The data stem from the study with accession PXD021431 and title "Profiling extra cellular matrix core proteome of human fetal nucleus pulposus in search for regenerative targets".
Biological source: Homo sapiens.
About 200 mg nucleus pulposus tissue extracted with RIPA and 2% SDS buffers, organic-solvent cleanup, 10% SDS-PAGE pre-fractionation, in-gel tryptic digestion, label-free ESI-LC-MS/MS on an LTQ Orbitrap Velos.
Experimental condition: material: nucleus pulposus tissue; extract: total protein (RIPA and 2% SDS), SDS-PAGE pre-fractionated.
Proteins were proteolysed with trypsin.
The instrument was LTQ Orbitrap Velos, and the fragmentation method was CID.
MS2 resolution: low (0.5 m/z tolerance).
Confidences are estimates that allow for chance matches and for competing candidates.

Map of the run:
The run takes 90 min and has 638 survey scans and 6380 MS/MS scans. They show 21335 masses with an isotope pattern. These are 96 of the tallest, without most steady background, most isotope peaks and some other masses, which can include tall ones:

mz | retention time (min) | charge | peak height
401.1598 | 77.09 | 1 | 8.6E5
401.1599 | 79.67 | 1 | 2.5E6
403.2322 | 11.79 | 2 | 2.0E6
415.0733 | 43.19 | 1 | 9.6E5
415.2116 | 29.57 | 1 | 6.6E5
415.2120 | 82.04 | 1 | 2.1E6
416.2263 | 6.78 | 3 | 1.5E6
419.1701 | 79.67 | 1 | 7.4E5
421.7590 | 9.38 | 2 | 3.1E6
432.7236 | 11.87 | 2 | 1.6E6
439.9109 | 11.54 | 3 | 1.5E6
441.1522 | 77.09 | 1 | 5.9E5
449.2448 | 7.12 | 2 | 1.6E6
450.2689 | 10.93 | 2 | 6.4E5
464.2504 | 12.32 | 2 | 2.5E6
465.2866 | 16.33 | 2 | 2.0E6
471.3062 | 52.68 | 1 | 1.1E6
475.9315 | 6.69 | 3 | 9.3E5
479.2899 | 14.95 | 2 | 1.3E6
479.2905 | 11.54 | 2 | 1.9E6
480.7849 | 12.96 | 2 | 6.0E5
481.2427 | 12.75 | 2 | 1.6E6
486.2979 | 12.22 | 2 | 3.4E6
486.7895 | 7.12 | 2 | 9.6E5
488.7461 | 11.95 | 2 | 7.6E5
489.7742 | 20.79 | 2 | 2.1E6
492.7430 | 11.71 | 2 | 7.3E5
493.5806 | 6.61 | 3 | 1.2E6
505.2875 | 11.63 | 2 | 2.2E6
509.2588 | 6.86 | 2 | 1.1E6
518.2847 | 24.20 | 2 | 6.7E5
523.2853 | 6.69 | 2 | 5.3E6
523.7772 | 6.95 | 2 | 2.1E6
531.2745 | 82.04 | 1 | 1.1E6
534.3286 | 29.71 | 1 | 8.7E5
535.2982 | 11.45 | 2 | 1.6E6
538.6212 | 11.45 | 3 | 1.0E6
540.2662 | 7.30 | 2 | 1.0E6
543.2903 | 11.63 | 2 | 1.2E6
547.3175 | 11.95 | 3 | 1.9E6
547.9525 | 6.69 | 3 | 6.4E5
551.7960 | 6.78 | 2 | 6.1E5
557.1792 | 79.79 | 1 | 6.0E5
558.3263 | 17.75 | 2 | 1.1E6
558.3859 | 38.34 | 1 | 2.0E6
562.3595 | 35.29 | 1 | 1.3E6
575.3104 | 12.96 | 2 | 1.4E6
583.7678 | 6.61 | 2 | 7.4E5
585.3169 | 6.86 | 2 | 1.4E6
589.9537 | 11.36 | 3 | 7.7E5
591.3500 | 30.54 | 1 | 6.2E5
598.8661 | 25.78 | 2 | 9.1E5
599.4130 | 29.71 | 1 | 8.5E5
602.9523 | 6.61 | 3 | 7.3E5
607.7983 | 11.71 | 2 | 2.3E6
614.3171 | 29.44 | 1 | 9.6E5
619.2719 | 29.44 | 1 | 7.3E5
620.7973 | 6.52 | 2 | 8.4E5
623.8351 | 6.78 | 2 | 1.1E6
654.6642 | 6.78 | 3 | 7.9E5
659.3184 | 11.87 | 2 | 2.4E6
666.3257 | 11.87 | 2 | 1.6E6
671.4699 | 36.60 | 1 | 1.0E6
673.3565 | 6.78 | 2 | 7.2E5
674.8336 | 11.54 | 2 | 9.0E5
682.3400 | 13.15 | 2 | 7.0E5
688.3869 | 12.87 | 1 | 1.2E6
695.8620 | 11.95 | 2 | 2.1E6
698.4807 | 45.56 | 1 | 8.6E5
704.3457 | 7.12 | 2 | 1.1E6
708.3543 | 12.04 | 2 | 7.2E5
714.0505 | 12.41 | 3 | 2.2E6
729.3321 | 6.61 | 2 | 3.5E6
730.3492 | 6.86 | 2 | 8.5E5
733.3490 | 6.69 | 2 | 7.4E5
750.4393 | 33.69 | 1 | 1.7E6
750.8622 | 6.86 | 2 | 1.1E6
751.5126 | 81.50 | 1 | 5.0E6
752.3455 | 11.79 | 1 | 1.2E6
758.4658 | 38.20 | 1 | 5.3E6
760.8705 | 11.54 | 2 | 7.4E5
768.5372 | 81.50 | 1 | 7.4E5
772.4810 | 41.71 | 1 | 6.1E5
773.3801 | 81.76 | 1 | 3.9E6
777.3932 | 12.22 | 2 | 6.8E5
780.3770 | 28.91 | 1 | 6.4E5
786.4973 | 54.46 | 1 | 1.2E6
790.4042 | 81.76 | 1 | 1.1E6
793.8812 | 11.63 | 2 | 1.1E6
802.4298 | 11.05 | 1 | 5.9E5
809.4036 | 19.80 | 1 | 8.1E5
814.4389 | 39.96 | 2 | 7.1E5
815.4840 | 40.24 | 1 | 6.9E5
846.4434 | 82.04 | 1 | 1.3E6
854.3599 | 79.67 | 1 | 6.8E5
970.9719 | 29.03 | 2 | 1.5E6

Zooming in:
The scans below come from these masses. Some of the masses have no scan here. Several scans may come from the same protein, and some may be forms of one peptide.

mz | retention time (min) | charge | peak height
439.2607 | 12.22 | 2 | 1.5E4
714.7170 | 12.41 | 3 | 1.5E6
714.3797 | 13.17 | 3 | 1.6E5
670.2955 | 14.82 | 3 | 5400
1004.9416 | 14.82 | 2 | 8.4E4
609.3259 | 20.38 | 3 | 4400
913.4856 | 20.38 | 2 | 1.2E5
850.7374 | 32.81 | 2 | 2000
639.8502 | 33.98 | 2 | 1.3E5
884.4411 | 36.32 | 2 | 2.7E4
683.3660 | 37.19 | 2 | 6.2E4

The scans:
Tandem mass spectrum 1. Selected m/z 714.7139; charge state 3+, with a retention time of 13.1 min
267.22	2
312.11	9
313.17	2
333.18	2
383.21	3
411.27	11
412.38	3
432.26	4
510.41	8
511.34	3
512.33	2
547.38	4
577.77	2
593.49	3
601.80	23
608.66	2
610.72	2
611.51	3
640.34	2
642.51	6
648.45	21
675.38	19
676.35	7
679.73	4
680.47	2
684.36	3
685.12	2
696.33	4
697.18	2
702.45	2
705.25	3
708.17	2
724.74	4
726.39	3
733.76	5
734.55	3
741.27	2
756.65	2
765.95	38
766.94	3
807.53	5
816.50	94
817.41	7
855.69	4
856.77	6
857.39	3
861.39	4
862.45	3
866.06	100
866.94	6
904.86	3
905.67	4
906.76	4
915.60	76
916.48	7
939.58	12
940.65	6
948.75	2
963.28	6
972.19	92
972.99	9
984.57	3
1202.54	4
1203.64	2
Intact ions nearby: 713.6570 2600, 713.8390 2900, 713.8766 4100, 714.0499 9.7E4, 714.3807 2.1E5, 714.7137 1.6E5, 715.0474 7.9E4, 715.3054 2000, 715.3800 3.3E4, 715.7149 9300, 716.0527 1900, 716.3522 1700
Sequences that fit:
  VVIVVTDGRPQ[Deamidated]DSVQDVSAR with an M+1 precursor, leaning
  VVIVVTDGRPQDSVQ[Deamidated]DVSAR with an M+1 precursor, doubtful
Source protein: Matrilin-1 (MATN1, P21941)
Identified fragments for the first candidate: b3 312.11; y3 333.18; b4 411.27; b4 iso1 412.38; y4 432.26; b5 510.41; b5 iso1 511.34; y5 547.38; y11(2+) 601.80; b6 611.51; y18(3+) 648.45; y6 675.38; y6 iso1 676.35; b13(2+) 684.36; b7 726.39; y14(2+) 765.95; y15(2+) 816.50; b16(2+) 855.69; y8 861.39; y16(2+) 866.06; y17(2+) 915.60; b9 939.58; b9 iso1 940.65; b18(2+) 948.75; y18(2+) 972.19; y11 1202.54; y11 iso1 1203.64

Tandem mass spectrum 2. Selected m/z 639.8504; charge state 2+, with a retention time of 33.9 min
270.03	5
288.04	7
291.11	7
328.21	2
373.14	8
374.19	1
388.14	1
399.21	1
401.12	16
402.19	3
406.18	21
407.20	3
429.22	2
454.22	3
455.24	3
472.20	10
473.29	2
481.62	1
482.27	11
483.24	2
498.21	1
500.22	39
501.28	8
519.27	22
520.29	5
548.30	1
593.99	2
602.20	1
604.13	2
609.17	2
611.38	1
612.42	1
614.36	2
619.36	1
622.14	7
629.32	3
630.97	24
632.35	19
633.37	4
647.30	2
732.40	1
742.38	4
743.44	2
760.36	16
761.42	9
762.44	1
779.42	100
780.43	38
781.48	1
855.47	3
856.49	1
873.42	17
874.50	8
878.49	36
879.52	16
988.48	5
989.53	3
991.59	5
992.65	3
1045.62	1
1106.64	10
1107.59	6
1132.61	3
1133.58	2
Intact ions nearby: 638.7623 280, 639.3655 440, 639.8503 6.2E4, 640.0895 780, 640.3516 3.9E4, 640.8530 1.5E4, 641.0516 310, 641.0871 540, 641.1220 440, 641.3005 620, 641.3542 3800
Sequences that fit:
  ATDLVFLIDGSK, confident
Source protein: Matrilin-1 (MATN1, P21941)
Identified fragments: b3-18 270.03; b3 288.04; y3 291.11; a4 373.14; b4 401.12; b4 iso1 402.19; y4 406.18; y4 iso1 407.20; a5 472.20; b5-18 482.27; b5 500.22; y5 519.27; y5 iso1 520.29; b6-18 629.32; precursor-18(2+) 630.97; y6 632.35; y6 iso1 633.37; b6 647.30; b7-18 742.38; b7-18 iso1 743.44; b7 760.36; y7 779.42; y7 iso1 780.43; b8-18 855.47; b8-18 iso1 856.49; b8 873.42; b8 iso1 874.50; y8 878.49; y8 iso1 879.52; b9 988.48; b9 iso1 989.53; y9 991.59; y9 iso1 992.65; y10 1106.64; y10 iso1 1107.59; b11 1132.61; b11 iso1 1133.58

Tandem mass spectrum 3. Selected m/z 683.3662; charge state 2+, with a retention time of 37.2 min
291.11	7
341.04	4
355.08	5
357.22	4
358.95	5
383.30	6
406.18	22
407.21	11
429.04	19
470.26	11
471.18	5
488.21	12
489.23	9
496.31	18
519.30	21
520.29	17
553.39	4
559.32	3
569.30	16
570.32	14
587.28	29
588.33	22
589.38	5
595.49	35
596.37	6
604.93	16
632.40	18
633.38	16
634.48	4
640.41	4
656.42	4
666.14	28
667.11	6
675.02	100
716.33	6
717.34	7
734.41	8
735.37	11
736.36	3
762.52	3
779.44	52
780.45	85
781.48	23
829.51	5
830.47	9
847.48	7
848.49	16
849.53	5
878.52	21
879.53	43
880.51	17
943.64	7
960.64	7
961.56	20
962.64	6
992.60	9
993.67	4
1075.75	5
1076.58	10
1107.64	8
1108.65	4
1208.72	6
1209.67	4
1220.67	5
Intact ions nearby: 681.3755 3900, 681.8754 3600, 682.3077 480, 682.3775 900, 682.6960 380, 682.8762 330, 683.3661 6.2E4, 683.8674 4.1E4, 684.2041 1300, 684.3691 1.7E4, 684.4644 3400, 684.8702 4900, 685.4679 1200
Relative to scan 2, the neutral mass is about 87.03 Da heavier. Recurring here: that scan's y3, y4, y5, y6, y7 and y8. Shifted by that mass: that scan's b4 to 488.21 (b5 here), b5 to 587.28 (b6 here), b6 to 734.41 (b7 here), b7 to 847.48 (b8 here), b8 to 960.64 (b9 here).
Sequences that fit:
  SATDLVFLIDGSK, confident
Source protein: Matrilin-1 (MATN1, P21941)
Identified fragments: y3 291.11; b4-18 357.22; y4 406.18; b5-18 470.26; b5 488.21; y9(2+) 496.31; y5 519.30; a6 559.32; b6-18 569.30; b6 587.28; y11-18(2+) 595.49; y6 632.40; b7-18 716.33; b7 734.41; y7 779.44; b8-18 829.51; b8 847.48; y8 878.52; b9 960.64

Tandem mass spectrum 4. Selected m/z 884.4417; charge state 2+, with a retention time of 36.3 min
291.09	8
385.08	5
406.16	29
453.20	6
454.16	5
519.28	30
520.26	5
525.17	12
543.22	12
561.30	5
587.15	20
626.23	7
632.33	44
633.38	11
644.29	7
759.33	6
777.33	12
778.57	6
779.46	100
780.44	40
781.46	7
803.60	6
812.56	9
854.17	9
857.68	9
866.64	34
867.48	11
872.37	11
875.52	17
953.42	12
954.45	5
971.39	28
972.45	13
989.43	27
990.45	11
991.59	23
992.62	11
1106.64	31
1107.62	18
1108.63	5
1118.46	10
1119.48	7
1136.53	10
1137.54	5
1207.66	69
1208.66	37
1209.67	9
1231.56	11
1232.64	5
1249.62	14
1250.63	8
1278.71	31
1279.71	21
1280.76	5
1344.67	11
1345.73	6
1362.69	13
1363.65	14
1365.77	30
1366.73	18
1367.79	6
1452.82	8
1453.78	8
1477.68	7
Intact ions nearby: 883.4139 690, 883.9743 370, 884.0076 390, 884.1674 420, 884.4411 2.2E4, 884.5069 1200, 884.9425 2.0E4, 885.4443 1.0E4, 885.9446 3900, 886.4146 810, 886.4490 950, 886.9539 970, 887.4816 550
Compared with scan 3, the neutral mass is about 402.15 Da heavier. The peaks in common include scan 3's y3, y4, y5, y6 and y7. Moved by the same mass: scan 3's b6 to 989.43 (b12 here), b7 to 1136.53 (b13 here), b8 to 1249.62 (b14 here), b9 to 1362.69 (b15 here).
Sequences that fit:
  SGGGGSSATDLVFLIDGSK, confident
Source protein: Matrilin-1 (MATN1, P21941)
Identified fragments: y3 291.09; b6-18 385.08; y4 406.16; y5 519.28; y5 iso1 520.26; b8-18 543.22; b8 561.30; y6 632.33; y6 iso1 633.38; b9-18 644.29; b10-18 759.33; b10 777.33; y7 779.46; y7 iso1 780.44; y17-18(2+) 803.60; y17(2+) 812.56; b11-18 872.37; precursor-18(2+) 875.52; b12-18 971.39; b12-18 iso1 972.45; b12 989.43; b12 iso1 990.45; y9 991.59; y9 iso1 992.62; y10 1106.64; y10 iso1 1107.62; b13-18 1118.46; b13-18 iso1 1119.48; b13 1136.53; b13 iso1 1137.54; y11 1207.66; y11 iso1 1208.66; b14-18 1231.56; b14-18 iso1 1232.64; b14 1249.62; b14 iso1 1250.63; y12 1278.71; y12 iso1 1279.71; b15-18 1344.67; b15-18 iso1 1345.73; b15 1362.69; y13 1365.77; y13 iso1 1366.73; y14 1452.82; y14 iso1 1453.78; b16 1477.68

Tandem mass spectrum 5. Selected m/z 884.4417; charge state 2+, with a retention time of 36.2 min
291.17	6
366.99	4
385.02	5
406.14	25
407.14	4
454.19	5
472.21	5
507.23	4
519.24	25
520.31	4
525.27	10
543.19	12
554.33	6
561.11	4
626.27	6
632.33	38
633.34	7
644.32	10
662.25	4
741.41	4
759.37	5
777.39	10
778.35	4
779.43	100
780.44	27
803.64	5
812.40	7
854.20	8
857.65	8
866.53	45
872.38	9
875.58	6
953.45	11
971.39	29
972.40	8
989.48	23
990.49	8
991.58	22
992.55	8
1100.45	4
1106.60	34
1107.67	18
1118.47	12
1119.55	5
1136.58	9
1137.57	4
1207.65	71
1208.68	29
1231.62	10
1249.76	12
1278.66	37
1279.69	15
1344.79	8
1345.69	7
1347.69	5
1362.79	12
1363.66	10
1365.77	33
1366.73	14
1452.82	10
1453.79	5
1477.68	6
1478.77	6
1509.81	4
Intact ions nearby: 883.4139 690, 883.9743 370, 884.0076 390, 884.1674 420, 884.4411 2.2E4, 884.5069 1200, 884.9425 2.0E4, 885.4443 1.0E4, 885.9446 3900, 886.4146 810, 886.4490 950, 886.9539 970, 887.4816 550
The same precursor as scan 4 and at about the same time. Shared peaks include that scan's y7, y9, y10, y11, y12, y13, y14 and y17(2+).
Sequences that fit:
  SGGGGSSATDLVFLIDGSK, confident
Source protein: Matrilin-1 (MATN1, P21941)
Identified fragments: y3 291.17; b6-18 385.02; y4 406.14; y4 iso1 407.14; b7-18 472.21; y5 519.24; y5 iso1 520.31; b8-18 543.19; b8 561.11; y6 632.33; y6 iso1 633.34; b9-18 644.32; b9 662.25; b10-18 759.37; b10 777.39; b10 iso1 778.35; y7 779.43; y7 iso1 780.44; y17(2+) 812.40; b11-18 872.38; precursor-18(2+) 875.58; b12-18 971.39; b12-18 iso1 972.40; b12 989.48; b12 iso1 990.49; y9 991.58; y9 iso1 992.55; y10 1106.60; y10 iso1 1107.67; b13-18 1118.47; b13-18 iso1 1119.55; b13 1136.58; b13 iso1 1137.57; y11 1207.65; y11 iso1 1208.68; b14-18 1231.62; y12 1278.66; y12 iso1 1279.69; b15-18 1344.79; y13-18 1347.69; b15 1362.79; b15 iso1 1363.66; y13 1365.77; y13 iso1 1366.73; y14 1452.82; y14 iso1 1453.79; b16 1477.68; b16 iso1 1478.77; y15 1509.81

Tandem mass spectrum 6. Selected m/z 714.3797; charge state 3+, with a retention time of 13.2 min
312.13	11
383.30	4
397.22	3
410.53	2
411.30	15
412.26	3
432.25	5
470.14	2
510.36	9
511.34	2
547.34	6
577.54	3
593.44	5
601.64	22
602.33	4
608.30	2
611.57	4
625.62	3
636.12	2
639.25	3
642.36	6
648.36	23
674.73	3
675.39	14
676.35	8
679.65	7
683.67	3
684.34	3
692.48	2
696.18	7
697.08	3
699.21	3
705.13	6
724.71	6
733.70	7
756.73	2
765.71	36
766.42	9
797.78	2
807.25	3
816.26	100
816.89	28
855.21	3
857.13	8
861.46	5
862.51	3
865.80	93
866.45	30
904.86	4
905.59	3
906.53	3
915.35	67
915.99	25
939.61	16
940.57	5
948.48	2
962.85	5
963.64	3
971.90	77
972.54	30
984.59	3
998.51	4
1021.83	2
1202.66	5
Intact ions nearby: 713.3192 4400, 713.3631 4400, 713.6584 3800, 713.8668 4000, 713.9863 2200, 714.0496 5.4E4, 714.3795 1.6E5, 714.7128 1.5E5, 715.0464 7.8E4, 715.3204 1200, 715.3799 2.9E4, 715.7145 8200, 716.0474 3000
Sequences that fit:
  VVIVVTDGRPQ[Deamidated]DSVQDVSAR, leaning
  VVIVVTDGRPQDSVQ[Deamidated]DVSAR, doubtful
Source protein: Matrilin-1 (MATN1, P21941)
Identified fragments for the first candidate: b3 312.13; b4 411.30; b4 iso1 412.26; y4 432.25; b5 510.36; b5 iso1 511.34; y5 547.34; y11(2+) 601.64; b6 611.57; y18(3+) 648.36; y6 675.39; b13(2+) 684.34; y14(2+) 765.71; y15(2+) 816.26; y8 861.46; y8 iso1 862.51; y16(2+) 865.80; y17(2+) 915.35; b9 939.61; b9 iso1 940.57; b18(2+) 948.48; y18(2+) 971.90; y11 1202.66

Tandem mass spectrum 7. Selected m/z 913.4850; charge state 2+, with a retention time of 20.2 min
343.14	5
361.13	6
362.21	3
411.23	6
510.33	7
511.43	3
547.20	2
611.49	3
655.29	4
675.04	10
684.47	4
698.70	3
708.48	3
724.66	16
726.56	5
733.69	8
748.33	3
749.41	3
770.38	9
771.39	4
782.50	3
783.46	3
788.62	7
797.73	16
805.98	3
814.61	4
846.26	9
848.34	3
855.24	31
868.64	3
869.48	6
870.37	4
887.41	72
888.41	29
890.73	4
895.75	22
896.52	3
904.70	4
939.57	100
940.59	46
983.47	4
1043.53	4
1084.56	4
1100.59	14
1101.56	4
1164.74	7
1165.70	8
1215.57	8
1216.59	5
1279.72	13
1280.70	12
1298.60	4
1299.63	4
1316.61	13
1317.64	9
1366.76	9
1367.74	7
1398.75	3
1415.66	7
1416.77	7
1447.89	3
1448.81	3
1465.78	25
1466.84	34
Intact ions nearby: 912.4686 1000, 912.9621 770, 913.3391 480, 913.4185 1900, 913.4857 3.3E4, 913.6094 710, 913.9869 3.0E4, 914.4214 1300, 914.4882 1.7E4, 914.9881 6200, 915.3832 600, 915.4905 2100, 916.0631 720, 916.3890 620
Sequences that fit:
  VVIVVTDGRPQDSVQDV, confident
Source protein: Matrilin-1 (MATN1, P21941)
Identified fragments: y3-18 343.14; y3 361.13; b4 411.23; b5 510.33; b5 iso1 511.43; y5 547.20; b6 611.49; b13-18(2+) 675.04; b7-18 708.48; b7 726.56; b8 783.46; b15(2+) 797.73; y15(2+) 814.61; b16(2+) or y16-18(2+) 855.24; y8-18 869.48; y8 887.41; y8 iso1 888.41; b9 939.57; b9 iso1 940.59; y9 1043.53; y10 1100.59; y10 iso1 1101.56; b11 1164.74; y11 1215.57; y11 iso1 1216.59; b12 1279.72; b12 iso1 1280.70; y12-18 1298.60; y12 1316.61; y12 iso1 1317.64; b13 1366.76; b13 iso1 1367.74; y13-17 1398.75; y13 1415.66; y13 iso1 1416.77; b14-18 1447.89; b14-17 1448.81; b14 1465.78

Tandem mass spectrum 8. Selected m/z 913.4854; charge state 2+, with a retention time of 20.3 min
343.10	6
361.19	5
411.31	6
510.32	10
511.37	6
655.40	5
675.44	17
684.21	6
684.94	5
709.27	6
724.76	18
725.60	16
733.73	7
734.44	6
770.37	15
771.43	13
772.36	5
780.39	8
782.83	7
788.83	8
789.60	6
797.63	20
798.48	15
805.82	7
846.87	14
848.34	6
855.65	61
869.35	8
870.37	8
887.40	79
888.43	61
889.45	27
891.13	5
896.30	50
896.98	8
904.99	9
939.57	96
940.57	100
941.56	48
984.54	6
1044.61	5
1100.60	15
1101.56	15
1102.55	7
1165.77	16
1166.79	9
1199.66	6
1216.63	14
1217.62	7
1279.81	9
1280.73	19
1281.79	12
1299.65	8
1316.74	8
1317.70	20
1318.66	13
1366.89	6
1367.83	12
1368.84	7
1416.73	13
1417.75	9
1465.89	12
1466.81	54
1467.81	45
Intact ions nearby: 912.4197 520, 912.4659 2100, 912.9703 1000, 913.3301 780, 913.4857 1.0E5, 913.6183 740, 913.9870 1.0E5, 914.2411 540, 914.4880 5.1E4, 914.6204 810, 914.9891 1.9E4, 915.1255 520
Same precursor as scan 7 and at about the same time. Shared peaks include scan 7's b12, b13, b14, b15(2+), y3, y8, y10 and y12.
Sequences that fit:
  VVIVVTDGRPQDSVQDV, confident
Source protein: Matrilin-1 (MATN1, P21941)
Identified fragments: y3-18 343.10; y3 361.19; b4 411.31; b5 510.32; b15(2+) 797.63; y8-18 869.35; y8-17 870.37; y8 887.40; b9 939.57; y10 1100.60; b12 1279.81; y12-17 1299.65; y12 1316.74; b13 1366.89; b14 1465.89

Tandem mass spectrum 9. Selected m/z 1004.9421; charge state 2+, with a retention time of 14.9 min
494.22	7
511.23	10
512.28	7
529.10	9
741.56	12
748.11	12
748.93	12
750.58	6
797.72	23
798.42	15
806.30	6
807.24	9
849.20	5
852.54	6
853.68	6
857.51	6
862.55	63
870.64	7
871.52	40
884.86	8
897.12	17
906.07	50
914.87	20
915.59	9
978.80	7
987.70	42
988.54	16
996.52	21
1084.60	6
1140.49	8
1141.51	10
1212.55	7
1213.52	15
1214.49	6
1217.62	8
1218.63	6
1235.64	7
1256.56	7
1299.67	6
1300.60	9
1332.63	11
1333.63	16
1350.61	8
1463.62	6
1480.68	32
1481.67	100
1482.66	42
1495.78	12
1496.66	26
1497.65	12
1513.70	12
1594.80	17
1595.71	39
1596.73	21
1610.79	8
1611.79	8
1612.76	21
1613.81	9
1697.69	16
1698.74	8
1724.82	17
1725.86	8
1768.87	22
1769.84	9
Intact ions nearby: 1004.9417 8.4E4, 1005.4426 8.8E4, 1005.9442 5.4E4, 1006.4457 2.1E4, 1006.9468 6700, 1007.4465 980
Sequences that fit:
  QIASEPQDEHVDYVESY, fairly confident
Source protein: Matrilin-1 (MATN1, P21941)
Identified fragments: b5-18 511.23; b5 529.10; y14(2+) 849.20; b8-17 852.54; y15(2+) 884.86; y9 1140.49; b11-17 1217.62; b11-17 iso1 1218.63; b12-17 1332.63; y12-17 1463.62; y12 1480.68; b13-17 1495.78; b14-17 1594.80

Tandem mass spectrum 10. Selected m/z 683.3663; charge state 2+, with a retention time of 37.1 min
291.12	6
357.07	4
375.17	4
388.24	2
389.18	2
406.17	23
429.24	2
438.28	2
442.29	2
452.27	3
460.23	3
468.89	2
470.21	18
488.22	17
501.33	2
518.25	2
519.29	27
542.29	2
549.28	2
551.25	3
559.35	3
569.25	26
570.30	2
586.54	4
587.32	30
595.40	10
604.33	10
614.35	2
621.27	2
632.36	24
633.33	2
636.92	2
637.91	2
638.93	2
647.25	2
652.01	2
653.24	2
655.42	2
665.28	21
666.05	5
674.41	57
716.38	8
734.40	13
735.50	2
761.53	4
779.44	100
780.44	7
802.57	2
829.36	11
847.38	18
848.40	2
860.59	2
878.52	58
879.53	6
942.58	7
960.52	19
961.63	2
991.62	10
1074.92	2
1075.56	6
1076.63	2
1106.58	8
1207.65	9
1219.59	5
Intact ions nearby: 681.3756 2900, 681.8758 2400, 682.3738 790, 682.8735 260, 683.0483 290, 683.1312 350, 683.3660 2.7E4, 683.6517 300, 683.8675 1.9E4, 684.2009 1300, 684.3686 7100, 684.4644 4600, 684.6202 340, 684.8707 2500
The same precursor as scan 3 and at about the same time. Shared peaks include scan 3's b8, b9, y3, y4, y5, y6, y7 and y8.
Sequences that fit:
  SATDLVFLIDGSK, confident
Source protein: Matrilin-1 (MATN1, P21941)
Identified fragments: y3 291.12; b4-18 357.07; b4 375.17; y4-17 389.18; y4 406.17; a5 460.23; b5-18 470.21; b5 488.22; y5 519.29; a6 559.35; b6-18 569.25; b6 587.32; y11-18(2+) 595.40; y11(2+) 604.33; y6-18 614.35; y6 632.36; y6 iso1 633.33; precursor-18(2+) 674.41; b7-18 716.38; b7 734.40; b7 iso1 735.50; y7-18 761.53; y7 779.44; y7 iso1 780.44; b8-18 829.36; b8 847.38; b8 iso1 848.40; y8-18 860.59; y8 878.52; y8 iso1 879.53; b9-18 942.58; b9 960.52; b9 iso1 961.63; y9 991.62; b10 1075.56; b10 iso1 1076.63; y10 1106.58; y11 1207.65; b12 1219.59

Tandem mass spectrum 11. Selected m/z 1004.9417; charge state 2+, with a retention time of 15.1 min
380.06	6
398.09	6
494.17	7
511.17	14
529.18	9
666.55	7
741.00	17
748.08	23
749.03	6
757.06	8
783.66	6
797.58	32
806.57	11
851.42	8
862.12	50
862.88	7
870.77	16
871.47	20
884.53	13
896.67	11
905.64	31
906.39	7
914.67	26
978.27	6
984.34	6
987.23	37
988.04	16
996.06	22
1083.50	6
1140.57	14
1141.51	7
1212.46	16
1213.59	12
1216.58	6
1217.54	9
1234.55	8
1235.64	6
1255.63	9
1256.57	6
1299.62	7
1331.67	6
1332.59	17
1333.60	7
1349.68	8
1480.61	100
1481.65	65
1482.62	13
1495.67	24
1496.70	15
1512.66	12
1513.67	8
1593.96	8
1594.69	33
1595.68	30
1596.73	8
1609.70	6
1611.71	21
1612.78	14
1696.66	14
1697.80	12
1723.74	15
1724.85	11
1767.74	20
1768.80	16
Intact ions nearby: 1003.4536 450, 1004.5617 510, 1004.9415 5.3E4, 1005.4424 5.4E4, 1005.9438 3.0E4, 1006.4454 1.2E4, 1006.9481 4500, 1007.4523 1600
The same precursor as scan 9 and at about the same time. Recurring here: that scan's b5, y9, y12 and y15(2+).
Sequences that fit:
  QIASEPQDEHVDYVESY, confident
Source protein: Matrilin-1 (MATN1, P21941)
Identified fragments: y3-18 380.06; y3 398.09; b5-18 511.17; b5 529.18; y12(2+) 741.00; b14-18(2+) 797.58; b14(2+) 806.57; b8-18 851.42; y15(2+) 884.53; b16(2+) 914.67; precursor-18(2+) 996.06; y9 1140.57; y9 iso1 1141.51; b11-18 1216.58; b11-17 1217.54; b11 1234.55; b11 iso1 1235.64; y10 1255.63; y10 iso1 1256.57; b12-18 1331.67; b12-17 1332.59; b12-17 iso1 1333.60; b12 1349.68; y12 1480.61; y12 iso1 1481.65; b13-17 1495.67; b13-17 iso1 1496.70; b13 1512.66; b13 iso1 1513.67; b14-17 1594.69; b14-17 iso1 1595.68; y13 1609.70; b14 1611.71; b14 iso1 1612.78; y14 1696.66; y14 iso1 1697.80; b15-17 1723.74; b15-17 iso1 1724.85; y15 1767.74; y15 iso1 1768.80

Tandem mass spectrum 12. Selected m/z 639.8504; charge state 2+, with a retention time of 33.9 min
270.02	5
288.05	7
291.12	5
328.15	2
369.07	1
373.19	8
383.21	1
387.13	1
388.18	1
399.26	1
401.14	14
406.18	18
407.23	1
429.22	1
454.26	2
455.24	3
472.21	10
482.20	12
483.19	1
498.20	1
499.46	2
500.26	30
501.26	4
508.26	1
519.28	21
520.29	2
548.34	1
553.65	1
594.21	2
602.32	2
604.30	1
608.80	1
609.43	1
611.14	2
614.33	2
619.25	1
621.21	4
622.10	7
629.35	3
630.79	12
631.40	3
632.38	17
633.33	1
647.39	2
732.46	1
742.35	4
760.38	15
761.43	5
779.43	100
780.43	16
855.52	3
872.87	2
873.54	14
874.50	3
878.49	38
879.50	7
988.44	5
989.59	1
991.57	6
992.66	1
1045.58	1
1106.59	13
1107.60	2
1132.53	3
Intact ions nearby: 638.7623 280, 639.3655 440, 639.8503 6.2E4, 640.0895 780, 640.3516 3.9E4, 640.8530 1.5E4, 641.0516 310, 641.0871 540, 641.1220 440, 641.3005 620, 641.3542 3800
The same precursor as scan 2 and at about the same time. The peaks in common include that scan's y3, y4, y5, y6, y7, y8, y9 and y10.
Sequences that fit:
  ATDLVFLIDGSK, confident
Source protein: Matrilin-1 (MATN1, P21941)
Identified fragments: b3-18 270.02; b3 288.05; y3 291.12; a4 373.19; b4 401.14; y4 406.18; y4 iso1 407.23; a5 472.21; b5-18 482.20; b5-18 iso1 483.19; b5 500.26; y5 519.28; y5 iso1 520.29; b6-18 629.35; precursor-18(2+) 630.79; y6 632.38; y6 iso1 633.33; b7-18 742.35; b7 760.38; y7 779.43; y7 iso1 780.43; b8-18 855.52; b8 873.54; b8 iso1 874.50; y8 878.49; y8 iso1 879.50; b9 988.44; b9 iso1 989.59; y9 991.57; y9 iso1 992.66; b10 1045.58; y10 1106.59; y10 iso1 1107.60; b11 1132.53

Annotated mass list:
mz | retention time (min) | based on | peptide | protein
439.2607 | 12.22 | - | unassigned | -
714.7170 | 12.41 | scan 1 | VVIVVTDGRPQ[Deamidated]DSVQDVSAR with an M+1 precursor (uncertain) | MATN1
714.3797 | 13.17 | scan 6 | VVIVVTDGRPQ[Deamidated]DSVQDVSAR (site uncertain) | MATN1
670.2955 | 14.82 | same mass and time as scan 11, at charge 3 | QIASEPQDEHVDYVESY | MATN1
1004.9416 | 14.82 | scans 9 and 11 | QIASEPQDEHVDYVESY | MATN1
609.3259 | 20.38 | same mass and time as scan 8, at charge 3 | VVIVVTDGRPQDSVQDV | MATN1
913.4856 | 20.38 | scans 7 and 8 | VVIVVTDGRPQDSVQDV | MATN1
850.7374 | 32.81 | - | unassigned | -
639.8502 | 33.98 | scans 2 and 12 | ATDLVFLIDGSK | MATN1
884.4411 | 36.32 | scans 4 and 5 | SGGGGSSATDLVFLIDGSK | MATN1
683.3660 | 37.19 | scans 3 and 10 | SATDLVFLIDGSK | MATN1

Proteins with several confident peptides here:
- Scans 1, 2, 3, 4, 5, 6, 7, 8, 9, 10, 11 and 12: 6 peptides of Matrilin-1 (MATN1, P21941). These scans cover residues 148-167, 190-206 and 266-284 of its 496 residues.